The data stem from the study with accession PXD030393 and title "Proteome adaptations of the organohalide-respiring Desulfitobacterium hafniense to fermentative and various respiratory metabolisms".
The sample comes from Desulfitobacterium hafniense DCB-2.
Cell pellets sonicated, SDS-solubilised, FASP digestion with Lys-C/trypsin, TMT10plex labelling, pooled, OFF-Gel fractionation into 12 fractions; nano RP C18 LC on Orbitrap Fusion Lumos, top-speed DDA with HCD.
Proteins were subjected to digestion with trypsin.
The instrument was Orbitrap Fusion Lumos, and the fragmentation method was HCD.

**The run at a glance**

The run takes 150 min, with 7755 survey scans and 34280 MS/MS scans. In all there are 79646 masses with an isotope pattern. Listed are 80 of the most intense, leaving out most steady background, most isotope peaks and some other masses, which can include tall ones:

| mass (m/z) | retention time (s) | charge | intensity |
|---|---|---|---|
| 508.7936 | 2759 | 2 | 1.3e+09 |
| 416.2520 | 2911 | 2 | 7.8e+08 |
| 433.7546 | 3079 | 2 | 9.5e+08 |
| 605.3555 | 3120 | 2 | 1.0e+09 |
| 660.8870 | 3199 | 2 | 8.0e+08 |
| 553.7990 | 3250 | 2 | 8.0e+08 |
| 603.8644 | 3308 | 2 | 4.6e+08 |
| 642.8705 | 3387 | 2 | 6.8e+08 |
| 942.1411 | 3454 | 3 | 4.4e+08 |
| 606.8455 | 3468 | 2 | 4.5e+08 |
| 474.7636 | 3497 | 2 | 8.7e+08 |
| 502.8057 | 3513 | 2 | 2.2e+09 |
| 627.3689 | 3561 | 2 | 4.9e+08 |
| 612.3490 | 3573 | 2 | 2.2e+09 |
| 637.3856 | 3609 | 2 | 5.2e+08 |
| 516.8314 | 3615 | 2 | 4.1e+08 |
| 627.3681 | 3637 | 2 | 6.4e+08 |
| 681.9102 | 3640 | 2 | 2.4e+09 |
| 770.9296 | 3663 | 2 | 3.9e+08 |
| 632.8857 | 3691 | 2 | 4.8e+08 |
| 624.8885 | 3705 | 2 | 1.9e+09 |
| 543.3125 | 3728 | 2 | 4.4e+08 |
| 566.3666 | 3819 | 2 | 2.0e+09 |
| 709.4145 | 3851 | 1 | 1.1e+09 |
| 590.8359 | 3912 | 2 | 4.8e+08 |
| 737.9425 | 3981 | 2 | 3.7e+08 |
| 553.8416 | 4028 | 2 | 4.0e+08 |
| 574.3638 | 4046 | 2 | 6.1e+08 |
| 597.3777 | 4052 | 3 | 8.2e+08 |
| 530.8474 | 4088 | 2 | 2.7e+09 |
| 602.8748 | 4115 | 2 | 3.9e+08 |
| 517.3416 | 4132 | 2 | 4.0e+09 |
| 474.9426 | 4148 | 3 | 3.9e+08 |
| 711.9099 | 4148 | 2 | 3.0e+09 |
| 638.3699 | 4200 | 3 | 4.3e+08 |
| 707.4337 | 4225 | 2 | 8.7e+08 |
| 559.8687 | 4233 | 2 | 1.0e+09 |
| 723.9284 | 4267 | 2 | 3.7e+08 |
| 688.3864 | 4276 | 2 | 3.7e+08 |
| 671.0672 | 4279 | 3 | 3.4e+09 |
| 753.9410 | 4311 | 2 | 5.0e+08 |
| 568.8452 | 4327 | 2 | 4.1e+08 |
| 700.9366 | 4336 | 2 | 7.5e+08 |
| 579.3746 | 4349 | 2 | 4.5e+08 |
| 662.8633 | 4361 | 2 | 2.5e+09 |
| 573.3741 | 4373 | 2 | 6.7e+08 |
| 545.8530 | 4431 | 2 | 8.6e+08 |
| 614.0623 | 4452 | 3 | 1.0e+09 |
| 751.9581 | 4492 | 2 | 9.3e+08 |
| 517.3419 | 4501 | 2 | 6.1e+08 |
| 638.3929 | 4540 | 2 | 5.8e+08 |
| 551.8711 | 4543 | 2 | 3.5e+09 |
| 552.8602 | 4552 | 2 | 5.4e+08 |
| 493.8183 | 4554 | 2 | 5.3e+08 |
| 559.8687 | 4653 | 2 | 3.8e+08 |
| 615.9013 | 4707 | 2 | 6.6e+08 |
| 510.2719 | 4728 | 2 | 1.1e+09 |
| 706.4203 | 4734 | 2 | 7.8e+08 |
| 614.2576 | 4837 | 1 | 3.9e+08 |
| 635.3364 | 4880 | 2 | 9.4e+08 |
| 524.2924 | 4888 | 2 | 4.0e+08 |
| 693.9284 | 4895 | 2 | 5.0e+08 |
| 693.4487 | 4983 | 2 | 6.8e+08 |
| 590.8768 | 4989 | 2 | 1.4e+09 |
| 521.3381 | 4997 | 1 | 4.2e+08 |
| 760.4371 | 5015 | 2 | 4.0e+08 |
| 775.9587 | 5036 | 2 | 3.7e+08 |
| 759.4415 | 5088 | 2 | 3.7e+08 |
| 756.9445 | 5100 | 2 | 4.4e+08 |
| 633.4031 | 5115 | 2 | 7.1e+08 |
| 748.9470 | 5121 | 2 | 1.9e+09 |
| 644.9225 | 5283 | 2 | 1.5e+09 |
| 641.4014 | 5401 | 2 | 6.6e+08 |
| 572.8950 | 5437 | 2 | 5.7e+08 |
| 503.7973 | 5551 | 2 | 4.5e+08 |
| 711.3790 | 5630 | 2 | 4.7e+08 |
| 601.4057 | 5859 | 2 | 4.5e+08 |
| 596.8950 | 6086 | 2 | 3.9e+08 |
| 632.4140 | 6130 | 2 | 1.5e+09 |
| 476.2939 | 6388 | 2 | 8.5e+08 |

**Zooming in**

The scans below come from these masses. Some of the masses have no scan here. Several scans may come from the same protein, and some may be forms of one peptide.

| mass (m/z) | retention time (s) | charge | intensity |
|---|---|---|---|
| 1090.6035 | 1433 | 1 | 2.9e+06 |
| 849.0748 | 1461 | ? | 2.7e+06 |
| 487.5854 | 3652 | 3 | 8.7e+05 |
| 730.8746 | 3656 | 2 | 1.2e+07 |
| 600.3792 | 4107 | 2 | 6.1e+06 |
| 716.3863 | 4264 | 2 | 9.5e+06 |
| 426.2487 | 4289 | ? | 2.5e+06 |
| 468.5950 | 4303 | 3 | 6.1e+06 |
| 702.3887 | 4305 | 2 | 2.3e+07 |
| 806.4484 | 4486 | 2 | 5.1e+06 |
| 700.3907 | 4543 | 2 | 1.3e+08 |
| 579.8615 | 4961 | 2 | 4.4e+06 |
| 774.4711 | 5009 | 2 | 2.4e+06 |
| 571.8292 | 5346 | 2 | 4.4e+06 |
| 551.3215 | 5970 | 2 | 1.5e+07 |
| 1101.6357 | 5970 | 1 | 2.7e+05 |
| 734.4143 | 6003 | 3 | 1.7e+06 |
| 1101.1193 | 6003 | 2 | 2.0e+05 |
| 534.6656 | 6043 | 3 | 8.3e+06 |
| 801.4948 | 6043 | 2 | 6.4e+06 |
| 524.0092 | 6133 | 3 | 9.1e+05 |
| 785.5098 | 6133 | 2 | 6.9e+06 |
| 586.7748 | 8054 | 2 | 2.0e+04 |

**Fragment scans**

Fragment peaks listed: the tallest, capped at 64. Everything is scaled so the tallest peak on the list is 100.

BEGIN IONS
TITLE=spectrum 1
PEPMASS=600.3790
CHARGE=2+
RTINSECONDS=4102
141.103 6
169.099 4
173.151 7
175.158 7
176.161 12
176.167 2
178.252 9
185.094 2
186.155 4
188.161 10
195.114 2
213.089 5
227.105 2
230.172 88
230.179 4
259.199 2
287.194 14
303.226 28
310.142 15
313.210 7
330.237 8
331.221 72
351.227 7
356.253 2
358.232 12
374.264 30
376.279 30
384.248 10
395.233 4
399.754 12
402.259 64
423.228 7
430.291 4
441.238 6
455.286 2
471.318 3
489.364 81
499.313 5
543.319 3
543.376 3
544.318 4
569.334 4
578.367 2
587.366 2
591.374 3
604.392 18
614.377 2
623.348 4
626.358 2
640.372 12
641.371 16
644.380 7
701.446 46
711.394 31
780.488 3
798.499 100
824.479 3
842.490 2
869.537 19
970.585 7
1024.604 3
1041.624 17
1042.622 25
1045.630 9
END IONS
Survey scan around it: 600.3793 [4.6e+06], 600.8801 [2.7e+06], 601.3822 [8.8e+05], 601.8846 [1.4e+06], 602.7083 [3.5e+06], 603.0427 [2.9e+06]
Fragment matches:
376.279	y1 +K(+229.16)
489.364	y2 +L
604.392	y3 +D
701.446	y4 +P
351.227	y4++
798.499	y5 +P
399.754	y5++
869.537	y6 +A
331.221	b1 +(+229.16)-T
402.259	b2 +A
499.313	b3 +P
711.394	b5 +PD
824.479	b6 +L
587.366	y3-NH3
780.488	y5-H2O
384.248	b2-H2O
303.226	a1
374.264	a2
471.318	a3
591.374	parent-H2O++
141.103	internal AP-CO
169.099	internal AP
185.094	internal PD-CO
195.114	internal PP
213.089	internal PD
310.142	internal PPD
423.228	internal PPDL
230.172	intact tag
Sequences that fit:
#1 (+229.16)-TAPPDLK(+229.16)	near certain
Source protein: ATPase AAA-2 domain protein (Dhaf_0389, B8G1T3)

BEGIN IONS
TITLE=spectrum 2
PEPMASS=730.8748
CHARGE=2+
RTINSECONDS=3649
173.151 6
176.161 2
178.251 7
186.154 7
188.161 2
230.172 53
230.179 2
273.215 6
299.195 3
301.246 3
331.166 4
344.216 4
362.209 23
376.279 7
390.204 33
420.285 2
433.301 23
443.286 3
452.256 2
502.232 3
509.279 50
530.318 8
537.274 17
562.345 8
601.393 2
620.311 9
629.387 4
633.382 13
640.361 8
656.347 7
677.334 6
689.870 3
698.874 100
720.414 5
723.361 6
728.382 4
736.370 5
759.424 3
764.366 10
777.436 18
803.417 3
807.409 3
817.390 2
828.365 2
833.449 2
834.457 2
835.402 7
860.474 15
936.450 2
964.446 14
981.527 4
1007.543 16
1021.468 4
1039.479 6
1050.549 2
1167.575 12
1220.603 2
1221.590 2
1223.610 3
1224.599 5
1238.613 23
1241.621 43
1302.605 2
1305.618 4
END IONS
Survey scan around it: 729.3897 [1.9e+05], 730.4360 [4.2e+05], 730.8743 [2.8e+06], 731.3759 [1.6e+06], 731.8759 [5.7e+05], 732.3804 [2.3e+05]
Fragment matches:
376.279	y1 +K(+229.16)
433.301	y2 +G
562.345	y3 +E
633.382	y4 +A
720.414	y5 +S
777.436	y6 +G
390.204	b1 +(+229.16)-C(+57.02)
537.274	b2 +F
828.365	b5 +M(+15.99)GS
759.424	y6-H2O
860.474	y7-CH4SO
1007.543	y8-CH4SO
620.311	b3-CH4SO
677.334	b4-CH4SO
764.366	b5-CH4SO
835.402	b6-CH4SO
964.446	b7-CH4SO
1021.468	b8-CH4SO
362.209	a1
509.279	a2
698.874	parent-CH4SO++
230.172	intact tag
Sequences that fit:
#1 (+229.16)-C(+57.02)FM(+15.99)GSAEGK(+229.16)	near certain
Source protein: Glycine betaine methyltransferase (mtgB, Q24SP7)

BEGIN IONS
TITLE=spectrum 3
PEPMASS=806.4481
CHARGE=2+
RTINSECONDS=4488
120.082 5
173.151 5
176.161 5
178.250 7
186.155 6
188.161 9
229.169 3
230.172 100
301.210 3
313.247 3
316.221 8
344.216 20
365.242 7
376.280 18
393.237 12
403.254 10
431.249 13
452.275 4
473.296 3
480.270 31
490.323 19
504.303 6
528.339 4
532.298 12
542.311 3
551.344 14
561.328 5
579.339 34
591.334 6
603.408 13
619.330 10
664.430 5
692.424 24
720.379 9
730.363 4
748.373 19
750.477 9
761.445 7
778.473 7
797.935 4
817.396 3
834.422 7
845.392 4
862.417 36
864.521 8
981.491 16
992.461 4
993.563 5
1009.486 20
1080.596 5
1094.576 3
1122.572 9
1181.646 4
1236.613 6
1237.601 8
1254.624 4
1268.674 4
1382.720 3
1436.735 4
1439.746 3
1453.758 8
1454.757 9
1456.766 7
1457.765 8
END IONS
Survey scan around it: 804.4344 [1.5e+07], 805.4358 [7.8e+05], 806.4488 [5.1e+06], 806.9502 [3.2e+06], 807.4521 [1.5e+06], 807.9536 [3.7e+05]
Fragment matches:
376.280	y1 +K(+229.16)
490.323	y2 +N
603.408	y3 +L
750.477	y4 +F
864.521	y5 +N
993.563	y6 +E
1080.596	y7 +S
1181.646	y8 +T
1268.674	y9 +S
344.216	b1 +(+229.16)-N
431.249	b2 +S
532.298	b3 +T
619.330	b4 +S
748.373	b5 +E
862.417	b6 +N
1009.486	b7 +F
1122.572	b8 +L
1236.613	b9 +N
473.296	y2-NH3
730.363	b5-H2O
845.392	b6-NH3
992.461	b7-NH3
316.221	a1
403.254	a2
504.303	a3
591.334	a4
720.379	a5
834.422	a6
981.491	a7
1094.576	a8
797.935	parent-NH3++
120.082	immonium F
230.172	intact tag
Sequences that fit:
#1 (+229.16)-NSTSENFLNK(+229.16)	near certain
Source protein: DUF370 domain-containing protein (Dhaf_0004, B8FXW9)

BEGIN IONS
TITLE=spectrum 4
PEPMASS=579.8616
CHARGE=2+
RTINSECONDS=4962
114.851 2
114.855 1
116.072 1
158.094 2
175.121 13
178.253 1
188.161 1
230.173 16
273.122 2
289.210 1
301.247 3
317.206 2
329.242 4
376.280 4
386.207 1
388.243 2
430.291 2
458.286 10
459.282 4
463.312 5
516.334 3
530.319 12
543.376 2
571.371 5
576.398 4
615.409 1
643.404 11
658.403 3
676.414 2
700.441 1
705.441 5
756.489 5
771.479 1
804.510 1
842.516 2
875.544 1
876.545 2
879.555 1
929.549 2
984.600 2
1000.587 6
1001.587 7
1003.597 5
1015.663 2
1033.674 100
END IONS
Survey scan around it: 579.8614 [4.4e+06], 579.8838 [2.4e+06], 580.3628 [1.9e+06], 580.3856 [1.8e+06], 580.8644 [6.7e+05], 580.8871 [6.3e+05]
Fragment matches:
175.121	y1 +R
700.441	y6
771.479	y7 +A
842.516	y8 +A
317.206	b1 +(+229.16)-S
388.243	b2 +A
459.282	b3 +A
530.319	b4 +A
643.404	b5 +I
756.489	b6 +I
984.600	b8 +LD
158.094	y1-NH3
273.122	y2-NH3
386.207	y3-NH3
289.210	a1
615.409	a5
230.173	intact tag
Sequences that fit:
#1 (+229.16)-SAAAIILDR	near certain
Source protein: tRNA (guanine-N(1)-)-methyltransferase C-terminal domain-containing protein (Dhaf_3756, B8FRL2)

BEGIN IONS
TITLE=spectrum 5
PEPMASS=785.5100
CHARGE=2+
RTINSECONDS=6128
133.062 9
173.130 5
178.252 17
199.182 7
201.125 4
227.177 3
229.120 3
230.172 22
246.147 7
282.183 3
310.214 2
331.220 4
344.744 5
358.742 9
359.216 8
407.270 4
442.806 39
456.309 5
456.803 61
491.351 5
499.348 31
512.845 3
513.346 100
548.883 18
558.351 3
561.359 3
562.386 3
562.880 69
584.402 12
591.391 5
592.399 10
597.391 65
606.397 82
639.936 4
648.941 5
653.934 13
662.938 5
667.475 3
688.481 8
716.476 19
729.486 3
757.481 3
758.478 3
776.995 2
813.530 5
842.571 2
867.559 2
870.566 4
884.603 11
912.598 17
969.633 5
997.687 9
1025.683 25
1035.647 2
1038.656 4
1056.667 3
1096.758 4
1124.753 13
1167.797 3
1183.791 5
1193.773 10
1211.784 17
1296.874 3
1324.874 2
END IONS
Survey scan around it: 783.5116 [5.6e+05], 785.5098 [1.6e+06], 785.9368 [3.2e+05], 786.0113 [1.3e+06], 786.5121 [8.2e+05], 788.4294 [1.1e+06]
Fragment matches:
133.062	y1 +N
246.147	y2 +I
757.481	y7
359.216	b1 +(+229.16)-E
716.476	b2 +K(+229.16)
813.530	b3 +P
912.598	b4 +V
1025.683	b5 +L
513.346	b5++
1124.753	b6 +V
562.880	b6++
1211.784	b7 +S
606.397	b7++
1324.874	b8 +L
662.938	b8++
229.120	y2-NH3
1193.773	b7-H2O
597.391	b7-H2O++
653.934	b8-H2O++
331.220	a1
688.481	a2
884.603	a4
997.687	a5
1096.758	a6
1183.791	a7
1296.874	a8
776.995	parent-NH3++
173.130	internal SL-CO
199.182	internal LI-CO
201.125	internal SL
227.177	internal LI
310.214	internal PVL
667.475	internal K(+229.16)PVL
230.172	intact tag
Sequences that fit:
#1 (+229.16)-EK(+229.16)PVLVSLIN	near certain
Source protein: Glycine betaine methyltransferase (mtgB, Q24SP7)

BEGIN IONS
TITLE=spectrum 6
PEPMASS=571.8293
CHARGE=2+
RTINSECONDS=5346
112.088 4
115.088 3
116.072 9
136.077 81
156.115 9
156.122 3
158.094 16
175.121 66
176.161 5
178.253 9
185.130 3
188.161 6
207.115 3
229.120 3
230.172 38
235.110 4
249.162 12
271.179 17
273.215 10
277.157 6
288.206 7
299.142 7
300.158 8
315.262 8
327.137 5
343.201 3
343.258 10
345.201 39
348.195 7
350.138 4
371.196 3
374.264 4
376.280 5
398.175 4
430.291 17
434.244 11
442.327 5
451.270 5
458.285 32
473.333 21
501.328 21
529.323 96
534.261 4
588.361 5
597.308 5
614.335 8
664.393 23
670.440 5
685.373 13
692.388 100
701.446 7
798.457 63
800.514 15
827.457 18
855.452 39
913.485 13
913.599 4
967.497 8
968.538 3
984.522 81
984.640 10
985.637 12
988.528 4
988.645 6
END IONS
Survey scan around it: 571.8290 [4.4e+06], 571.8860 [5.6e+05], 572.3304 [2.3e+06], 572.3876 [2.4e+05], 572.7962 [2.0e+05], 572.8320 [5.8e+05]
Fragment matches:
175.121	y1 +R
288.206	y2 +L
451.270	y3 +Y
614.335	y4 +Y
685.373	y5 +A
798.457	y6 +L
345.201	b1 +(+229.16)-D
458.285	b2 +L
529.323	b3 +A
692.388	b4 +Y
855.452	b5 +Y
968.538	b6 +L
158.094	y1-NH3
271.179	y2-NH3
434.244	y3-NH3
597.308	y4-NH3
430.291	a2
501.328	a3
664.393	a4
827.457	a5
185.130	internal LA
207.115	internal AY-CO
235.110	internal AY
249.162	internal YL-CO
277.157	internal YL
299.142	internal YY-CO
327.137	internal YY
348.195	internal LAY
398.175	internal AYY
112.088	immonium R-NH3
136.077	immonium Y
230.172	intact tag
Sequences that fit:
#1 (+229.16)-DLAYYLR	near certain
Source protein: Reductive dehalogenase (Dhaf_0711, B8FVY9)

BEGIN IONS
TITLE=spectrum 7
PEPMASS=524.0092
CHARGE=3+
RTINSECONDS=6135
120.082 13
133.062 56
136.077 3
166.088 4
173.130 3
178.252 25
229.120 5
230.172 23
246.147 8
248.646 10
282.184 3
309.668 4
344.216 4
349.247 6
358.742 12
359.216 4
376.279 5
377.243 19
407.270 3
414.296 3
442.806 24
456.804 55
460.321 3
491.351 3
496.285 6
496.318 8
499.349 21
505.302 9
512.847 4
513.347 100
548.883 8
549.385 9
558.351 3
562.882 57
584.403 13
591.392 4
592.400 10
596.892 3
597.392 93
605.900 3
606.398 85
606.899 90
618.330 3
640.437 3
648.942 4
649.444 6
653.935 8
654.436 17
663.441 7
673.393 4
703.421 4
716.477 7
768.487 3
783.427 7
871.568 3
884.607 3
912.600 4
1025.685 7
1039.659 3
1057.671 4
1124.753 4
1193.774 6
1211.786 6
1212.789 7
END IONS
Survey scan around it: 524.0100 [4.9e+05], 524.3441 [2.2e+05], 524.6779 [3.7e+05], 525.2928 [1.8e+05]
The same neutral mass as scan 5, at another charge and at about the same time. Recurring here: scan 5's b5, b5++, b6, b6++, b7, b7++, y1 and y2.
Fragment matches:
133.062	y1 +N
246.147	y2 +I
359.216	b1 +(+229.16)-E
716.477	b2 +K(+229.16)
358.742	b2++
407.270	b3++ +P
912.600	b4 +V
456.804	b4++
1025.685	b5 +L
513.347	b5++
1124.753	b6 +V
562.882	b6++
1211.786	b7 +S
606.398	b7++
229.120	y2-NH3
1193.774	b7-H2O
597.392	b7-H2O++
653.935	b8-H2O++
884.607	a4
496.318	internal PVLVS
230.172	intact tag
606.899	b7++ M+1
1212.789	b7 M+1
Sequences that fit:
#1 (+229.16)-EK(+229.16)PVLVSLIN	near certain
Source protein: Glycine betaine methyltransferase (mtgB, Q24SP7)

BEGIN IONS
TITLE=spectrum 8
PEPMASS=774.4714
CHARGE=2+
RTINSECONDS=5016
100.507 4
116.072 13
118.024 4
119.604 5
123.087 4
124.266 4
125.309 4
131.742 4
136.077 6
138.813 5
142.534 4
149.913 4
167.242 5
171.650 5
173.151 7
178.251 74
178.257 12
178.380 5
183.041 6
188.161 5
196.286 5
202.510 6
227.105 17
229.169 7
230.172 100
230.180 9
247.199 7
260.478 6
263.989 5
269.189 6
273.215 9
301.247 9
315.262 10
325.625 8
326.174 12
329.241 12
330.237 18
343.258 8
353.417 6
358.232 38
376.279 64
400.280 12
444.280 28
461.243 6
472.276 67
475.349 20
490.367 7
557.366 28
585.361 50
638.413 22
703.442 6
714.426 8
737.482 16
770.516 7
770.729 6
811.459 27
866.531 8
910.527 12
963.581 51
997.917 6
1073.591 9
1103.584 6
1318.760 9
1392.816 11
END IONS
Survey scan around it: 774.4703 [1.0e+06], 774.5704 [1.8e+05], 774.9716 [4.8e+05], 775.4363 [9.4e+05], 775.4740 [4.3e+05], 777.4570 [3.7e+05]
Fragment matches:
376.279	y1 +K(+229.16)
475.349	y2 +V
638.413	y3 +Y
737.482	y4 +V
866.531	y5 +E
963.581	y6 +P
358.232	b1 +(+229.16)-Q
472.276	b2 +N
585.361	b3 +L
811.459	b5 +PE
910.527	b6 +V
1073.591	b7 +Y
330.237	a1
444.280	a2
557.366	a3
227.105	internal PE
326.174	internal PEV
136.077	immonium Y
230.172	intact tag
Sequences that fit:
#1 (+229.16)-QNLPEVYVK(+229.16)	near certain
Source protein: CRISPR-associated protein TM1801 (Dhaf_2185, B8FSK8)

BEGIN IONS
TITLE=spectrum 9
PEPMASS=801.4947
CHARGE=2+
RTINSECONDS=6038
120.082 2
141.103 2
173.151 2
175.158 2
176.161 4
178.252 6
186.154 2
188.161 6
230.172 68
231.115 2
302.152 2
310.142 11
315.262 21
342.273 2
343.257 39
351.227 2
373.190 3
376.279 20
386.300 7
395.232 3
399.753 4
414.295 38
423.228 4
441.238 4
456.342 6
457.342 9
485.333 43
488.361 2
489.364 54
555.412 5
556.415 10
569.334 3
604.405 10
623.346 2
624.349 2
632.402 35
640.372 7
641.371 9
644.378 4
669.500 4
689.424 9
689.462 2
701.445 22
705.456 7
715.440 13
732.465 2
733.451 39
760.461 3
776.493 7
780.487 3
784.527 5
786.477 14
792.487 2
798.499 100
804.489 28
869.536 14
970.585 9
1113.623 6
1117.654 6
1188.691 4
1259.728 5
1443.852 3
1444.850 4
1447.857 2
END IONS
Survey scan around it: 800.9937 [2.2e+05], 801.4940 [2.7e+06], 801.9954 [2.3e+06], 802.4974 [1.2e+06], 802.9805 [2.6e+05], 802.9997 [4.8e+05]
Compared with scan 1, this peptide measures about 402.23 Da heavier. The peaks in common include that scan's y1, y2, y4, y5, y5++ and y6. Moved by the same mass: that scan's b1 to 733.451 (b5 here), b2 to 804.489 (b6 here), b5 to 1113.623 (b9 here).
Fragment matches:
376.279	y1 +K(+229.16)
489.364	y2 +L
701.445	y4 +PD
798.499	y5 +P
399.753	y5++
869.536	y6 +A
970.585	y7 +T
1117.654	y8 +F
1188.691	y9 +A
1259.728	y10 +A
343.257	b1 +(+229.16)-L
414.295	b2 +A
485.333	b3 +A
632.402	b4 +F
733.451	b5 +T
804.489	b6 +A
1113.623	b9 +PPD
780.487	y5-H2O
715.440	b5-H2O
786.477	b6-H2O
315.262	a1
386.300	a2
457.342	a3
604.405	a4
705.456	a5
776.493	a6
792.487	parent-H2O++
310.142	internal PPD
423.228	internal PPDL
120.082	immonium F
230.172	intact tag
Sequences that fit:
#1 (+229.16)-LAAFTAPPDLK(+229.16)	near certain
Source protein: ATPase AAA-2 domain protein (Dhaf_0389, B8G1T3)

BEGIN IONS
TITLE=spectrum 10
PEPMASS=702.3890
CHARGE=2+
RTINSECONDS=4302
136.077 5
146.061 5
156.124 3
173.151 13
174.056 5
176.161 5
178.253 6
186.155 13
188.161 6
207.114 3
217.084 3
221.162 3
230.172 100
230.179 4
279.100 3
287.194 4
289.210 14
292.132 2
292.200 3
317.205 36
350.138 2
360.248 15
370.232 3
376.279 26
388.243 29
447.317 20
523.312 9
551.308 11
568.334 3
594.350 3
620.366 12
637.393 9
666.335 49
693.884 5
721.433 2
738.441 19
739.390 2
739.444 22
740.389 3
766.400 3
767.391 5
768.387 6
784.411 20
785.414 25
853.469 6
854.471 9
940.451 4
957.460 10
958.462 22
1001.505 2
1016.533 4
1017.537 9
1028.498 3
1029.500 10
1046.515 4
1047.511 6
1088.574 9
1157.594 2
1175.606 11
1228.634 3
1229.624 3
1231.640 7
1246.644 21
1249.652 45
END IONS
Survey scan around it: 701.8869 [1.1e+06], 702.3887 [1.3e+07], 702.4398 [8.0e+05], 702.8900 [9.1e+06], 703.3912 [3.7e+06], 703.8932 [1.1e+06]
Fragment matches:
376.279	y1 +K(+229.16)
447.317	y2 +A
637.393	y3 +W(+3.99)
738.441	y4 +T
853.469	y5 +D
1016.533	y6 +Y
317.205	b1 +(+229.16)-S
388.243	b2 +A
551.308	b3 +Y
666.335	b4 +D
767.391	b5 +T
957.460	b6 +W(+3.99)
1028.498	b7 +A
620.366	y3-NH3
370.232	b2-H2O
289.210	a1
360.248	a2
523.312	a3
739.390	a5
350.138	internal AYD
136.077	immonium Y
230.172	intact tag
Sequences that fit:
#1 (+229.16)-SAYDTW(+3.99)AK(+229.16)	very likely
Source protein: Glycine betaine methyltransferase (mtgB, Q24SP7)

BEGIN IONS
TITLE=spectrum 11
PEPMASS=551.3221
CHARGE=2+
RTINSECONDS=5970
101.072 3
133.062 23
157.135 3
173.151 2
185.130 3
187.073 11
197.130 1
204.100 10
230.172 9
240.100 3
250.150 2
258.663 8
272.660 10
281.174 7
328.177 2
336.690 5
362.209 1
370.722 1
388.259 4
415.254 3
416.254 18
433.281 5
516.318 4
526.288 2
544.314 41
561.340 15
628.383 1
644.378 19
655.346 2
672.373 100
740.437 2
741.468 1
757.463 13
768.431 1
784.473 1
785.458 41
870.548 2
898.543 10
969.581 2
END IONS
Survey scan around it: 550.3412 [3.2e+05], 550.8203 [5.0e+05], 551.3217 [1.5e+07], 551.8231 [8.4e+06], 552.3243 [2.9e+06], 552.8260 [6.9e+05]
Fragment matches:
133.062	y1 +N
204.100	y2 +A
416.254	b1 +(+229.16)-W
544.314	b2 +Q
672.373	b3 +Q
785.458	b4 +I
898.543	b5 +L
969.581	b6 +A
187.073	y2-NH3
655.346	b3-NH3
768.431	b4-NH3
388.259	a1
516.318	a2
644.378	a3
757.463	a4
870.548	a5
157.135	internal LA-CO
185.130	internal LA
101.072	immonium Q
230.172	intact tag
Sequences that fit:
#1 (+229.16)-WQQILAN	near certain
Source protein: Glycine betaine methyltransferase (mtgB, Q24SP7)

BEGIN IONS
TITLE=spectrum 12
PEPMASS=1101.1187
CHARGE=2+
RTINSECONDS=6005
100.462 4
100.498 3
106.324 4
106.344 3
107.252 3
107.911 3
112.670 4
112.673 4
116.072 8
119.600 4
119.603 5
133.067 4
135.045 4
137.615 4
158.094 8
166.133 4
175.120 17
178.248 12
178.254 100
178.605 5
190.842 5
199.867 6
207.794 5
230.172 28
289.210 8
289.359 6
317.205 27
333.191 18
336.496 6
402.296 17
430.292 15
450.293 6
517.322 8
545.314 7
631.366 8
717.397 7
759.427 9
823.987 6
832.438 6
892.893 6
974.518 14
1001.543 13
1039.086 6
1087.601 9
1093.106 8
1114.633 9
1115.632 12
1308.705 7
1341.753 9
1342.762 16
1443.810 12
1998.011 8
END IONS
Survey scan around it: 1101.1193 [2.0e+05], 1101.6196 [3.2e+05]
Fragment matches:
175.120	y1 +R
333.191	y3 +SA
717.397	y7
1001.543	y10 +GLN
1114.633	y11 +L
1341.753	y13 +NL
317.205	b1 +(+229.16)-S
430.292	b2 +I
517.322	b3 +S
631.366	b4 +N
759.427	b5 +Q
974.518	b7 +TN
1087.601	b8 +L
158.094	y1-NH3
289.210	a1
402.296	a2
230.172	intact tag
1115.632	y11 M+1
Sequences that fit:
#1 (+229.16)-SISNQTNLLGLNAAIESAR	near certain
Source protein: Methyl-accepting chemotaxis sensory transducer (Dhaf_1521, B8FP48)

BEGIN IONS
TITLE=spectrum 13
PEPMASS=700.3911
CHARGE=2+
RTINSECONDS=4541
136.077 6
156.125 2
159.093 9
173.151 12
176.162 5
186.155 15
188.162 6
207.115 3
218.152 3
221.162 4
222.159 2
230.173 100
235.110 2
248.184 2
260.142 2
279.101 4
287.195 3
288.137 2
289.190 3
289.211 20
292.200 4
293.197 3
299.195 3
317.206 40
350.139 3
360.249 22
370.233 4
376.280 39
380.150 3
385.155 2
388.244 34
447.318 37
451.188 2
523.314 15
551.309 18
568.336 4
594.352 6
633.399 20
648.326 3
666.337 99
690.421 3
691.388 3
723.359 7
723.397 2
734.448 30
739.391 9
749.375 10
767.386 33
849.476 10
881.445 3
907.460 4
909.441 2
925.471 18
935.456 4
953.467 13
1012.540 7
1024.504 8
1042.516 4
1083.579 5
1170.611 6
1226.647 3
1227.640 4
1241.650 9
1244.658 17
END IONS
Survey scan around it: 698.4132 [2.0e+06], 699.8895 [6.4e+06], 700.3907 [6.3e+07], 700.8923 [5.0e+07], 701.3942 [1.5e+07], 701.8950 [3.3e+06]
Compared with scan 10, this peptide measures about 4.00 Da lighter. Shared peaks include that scan's b1, b2, b3, b4, b5, y1 and y2. Shifted by that mass: scan 10's b6 to 953.467, b7 to 1024.504, y3 to 633.399, y4 to 734.448, y5 to 849.476.
Fragment matches:
376.280	y1 +K(+229.16)
447.318	y2 +A
633.399	y3 +W
734.448	y4 +T
849.476	y5 +D
1012.540	y6 +Y
1083.579	y7 +A
317.206	b1 +(+229.16)-S
388.244	b2 +A
551.309	b3 +Y
666.337	b4 +D
767.386	b5 +T
953.467	b6 +W
1024.504	b7 +A
370.233	b2-H2O
648.326	b4-H2O
749.375	b5-H2O
935.456	b6-H2O
289.211	a1
360.249	a2
523.314	a3
739.391	a5
925.471	a6
691.388	parent-H2O++
207.115	internal AY-CO
235.110	internal AY
260.142	internal TW-CO
279.101	internal YD
288.137	internal TW
350.139	internal AYD
380.150	internal YDT
451.188	internal AYDT
136.077	immonium Y
159.093	immonium W
230.173	intact tag
Sequences that fit:
#1 (+229.16)-SAYDTWAK(+229.16)	near certain
Source protein: Glycine betaine methyltransferase (mtgB, Q24SP7)

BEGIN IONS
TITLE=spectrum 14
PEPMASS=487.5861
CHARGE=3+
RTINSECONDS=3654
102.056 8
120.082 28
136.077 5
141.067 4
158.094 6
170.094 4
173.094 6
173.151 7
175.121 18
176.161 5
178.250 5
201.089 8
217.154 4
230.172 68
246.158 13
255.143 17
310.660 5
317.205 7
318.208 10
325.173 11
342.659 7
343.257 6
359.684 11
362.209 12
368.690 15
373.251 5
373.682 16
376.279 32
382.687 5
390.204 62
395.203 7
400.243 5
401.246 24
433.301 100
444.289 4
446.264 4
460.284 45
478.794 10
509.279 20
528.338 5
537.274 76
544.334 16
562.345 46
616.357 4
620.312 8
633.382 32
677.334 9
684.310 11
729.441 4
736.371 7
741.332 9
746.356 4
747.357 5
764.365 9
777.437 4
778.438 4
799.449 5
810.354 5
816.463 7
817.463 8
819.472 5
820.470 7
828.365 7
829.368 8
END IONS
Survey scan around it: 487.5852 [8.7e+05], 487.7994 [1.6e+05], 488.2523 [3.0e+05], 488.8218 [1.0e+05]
Same neutral mass as scan 2, at another charge and at about the same time. The peaks in common include scan 2's b1, b2, b5, y1, y2, y3, y4 and y6.
Fragment matches:
376.279	y1 +K(+229.16)
433.301	y2 +G
217.154	y2++
562.345	y3 +E
633.382	y4 +A
777.437	y6 +GS
390.204	b1 +(+229.16)-C(+57.02)
537.274	b2 +F
684.310	b3 +M(+15.99)
741.332	b4 +G
828.365	b5 +S
544.334	y3-H2O
616.357	y4-NH3
620.312	b3-CH4SO
677.334	b4-CH4SO
764.365	b5-CH4SO
810.354	b5-H2O
362.209	a1
509.279	a2
173.094	internal AE-CO
201.089	internal AE
102.056	immonium E
120.082	immonium F
230.172	intact tag
Sequences that fit:
#1 (+229.16)-C(+57.02)FM(+15.99)GSAEGK(+229.16)	near certain
Source protein: Glycine betaine methyltransferase (mtgB, Q24SP7)

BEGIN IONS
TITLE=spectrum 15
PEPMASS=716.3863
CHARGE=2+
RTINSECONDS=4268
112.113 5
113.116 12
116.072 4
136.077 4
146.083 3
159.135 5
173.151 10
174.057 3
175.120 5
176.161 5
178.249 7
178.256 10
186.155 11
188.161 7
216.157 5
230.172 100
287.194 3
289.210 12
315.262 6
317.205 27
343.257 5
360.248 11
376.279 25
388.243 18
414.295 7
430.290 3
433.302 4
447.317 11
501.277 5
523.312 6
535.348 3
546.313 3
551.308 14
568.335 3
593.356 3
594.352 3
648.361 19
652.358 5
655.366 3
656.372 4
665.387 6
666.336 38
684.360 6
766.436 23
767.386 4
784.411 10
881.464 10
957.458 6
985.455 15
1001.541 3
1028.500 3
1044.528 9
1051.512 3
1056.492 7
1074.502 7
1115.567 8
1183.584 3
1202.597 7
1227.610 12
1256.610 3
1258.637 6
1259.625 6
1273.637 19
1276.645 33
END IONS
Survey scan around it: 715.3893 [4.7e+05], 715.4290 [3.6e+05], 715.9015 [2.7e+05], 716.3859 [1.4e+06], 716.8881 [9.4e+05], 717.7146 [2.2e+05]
Compared with scan 13, this peptide measures about 31.99 Da heavier. Recurring here: that scan's b1, b2, b3, b4, b5, y1 and y2. Moved by the same mass: scan 13's b6 to 985.455, b7 to 1056.492, y3 to 665.387, y4 to 766.436, y5 to 881.464.
Fragment matches:
376.279	y1 +K(+229.16)
447.317	y2 +A
665.387	y3 +W(+31.99)
766.436	y4 +T
881.464	y5 +D
1044.528	y6 +Y
1115.567	y7 +A
317.205	b1 +(+229.16)-S
388.243	b2 +A
551.308	b3 +Y
666.336	b4 +D
767.386	b5 +T
985.455	b6 +W(+31.99)
1056.492	b7 +A
430.290	y2-NH3
648.361	y3-NH3
289.210	a1
360.248	a2
523.312	a3
957.458	a6
1028.500	a7
136.077	immonium Y
230.172	intact tag
Sequences that fit:
#1 (+229.16)-SAYDTW(+31.99)AK(+229.16)	very likely
Source protein: Glycine betaine methyltransferase (mtgB, Q24SP7)

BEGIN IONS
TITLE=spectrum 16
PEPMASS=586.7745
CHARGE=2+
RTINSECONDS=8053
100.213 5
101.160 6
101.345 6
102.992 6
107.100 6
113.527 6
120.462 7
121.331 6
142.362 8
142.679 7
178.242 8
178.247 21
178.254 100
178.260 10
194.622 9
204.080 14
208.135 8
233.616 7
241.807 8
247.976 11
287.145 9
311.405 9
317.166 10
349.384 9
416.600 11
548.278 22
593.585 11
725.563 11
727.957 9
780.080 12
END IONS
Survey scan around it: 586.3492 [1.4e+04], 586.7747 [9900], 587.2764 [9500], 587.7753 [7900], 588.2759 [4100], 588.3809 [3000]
Fragment matches: none made
Sequences that fit: none found

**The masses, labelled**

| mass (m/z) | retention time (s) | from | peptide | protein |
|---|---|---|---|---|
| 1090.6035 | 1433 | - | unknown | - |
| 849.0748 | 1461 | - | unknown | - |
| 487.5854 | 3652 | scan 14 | (+229.16)-C(+57.02)FM(+15.99)GSAEGK(+229.16) | mtgB |
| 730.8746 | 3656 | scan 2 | (+229.16)-C(+57.02)FM(+15.99)GSAEGK(+229.16) | mtgB |
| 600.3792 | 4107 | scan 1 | (+229.16)-TAPPDLK(+229.16) | ATPase AAA-2 domain protein (B8G1T3) |
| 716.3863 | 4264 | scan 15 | (+229.16)-SAYDTW(+31.99)AK(+229.16) | mtgB |
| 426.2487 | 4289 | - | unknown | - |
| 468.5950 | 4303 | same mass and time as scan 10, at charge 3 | (+229.16)-SAYDTW(+3.99)AK(+229.16) | mtgB |
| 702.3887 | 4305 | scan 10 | (+229.16)-SAYDTW(+3.99)AK(+229.16) | mtgB |
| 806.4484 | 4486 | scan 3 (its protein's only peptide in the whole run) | (+229.16)-NSTSENFLNK(+229.16) | DUF370 domain-containing protein (B8FXW9) (rests on one peptide) |
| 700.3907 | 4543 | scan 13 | (+229.16)-SAYDTWAK(+229.16) | mtgB |
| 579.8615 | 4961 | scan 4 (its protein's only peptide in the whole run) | (+229.16)-SAAAIILDR | tRNA (guanine-N(1)-)-methyltransferase C-terminal domain-containing protein (B8FRL2) (rests on one peptide) |
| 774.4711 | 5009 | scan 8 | (+229.16)-QNLPEVYVK(+229.16) | CRISPR-associated protein TM1801 (B8FSK8) |
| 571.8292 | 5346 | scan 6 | (+229.16)-DLAYYLR | Reductive dehalogenase (B8FVY9) |
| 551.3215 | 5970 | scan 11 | (+229.16)-WQQILAN | mtgB |
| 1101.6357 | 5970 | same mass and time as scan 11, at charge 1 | (+229.16)-WQQILAN | mtgB |
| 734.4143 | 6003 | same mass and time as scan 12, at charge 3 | (+229.16)-SISNQTNLLGLNAAIESAR | Methyl-accepting chemotaxis sensory transducer (B8FP48) |
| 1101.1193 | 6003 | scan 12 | (+229.16)-SISNQTNLLGLNAAIESAR | Methyl-accepting chemotaxis sensory transducer (B8FP48) |
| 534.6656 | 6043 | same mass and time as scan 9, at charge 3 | (+229.16)-LAAFTAPPDLK(+229.16) | ATPase AAA-2 domain protein (B8G1T3) |
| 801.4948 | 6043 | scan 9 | (+229.16)-LAAFTAPPDLK(+229.16) | ATPase AAA-2 domain protein (B8G1T3) |
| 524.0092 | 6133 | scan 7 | (+229.16)-EK(+229.16)PVLVSLIN | mtgB |
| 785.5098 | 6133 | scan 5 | (+229.16)-EK(+229.16)PVLVSLIN | mtgB |
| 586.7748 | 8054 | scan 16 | unknown | - |

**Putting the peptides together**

- Scans 1 and 9: 2 peptides of ATPase AAA-2 domain protein (Dhaf_0389, B8G1T3). These scans cover residues 412-422 of its 826 residues.
- Scans 2, 5, 7, 10, 11, 13, 14 and 15: 4 peptides of Glycine betaine methyltransferase (mtgB, Q24SP7). These scans cover residues 163-171, 193-202, 425-432 and 445-451 of its 479 residues.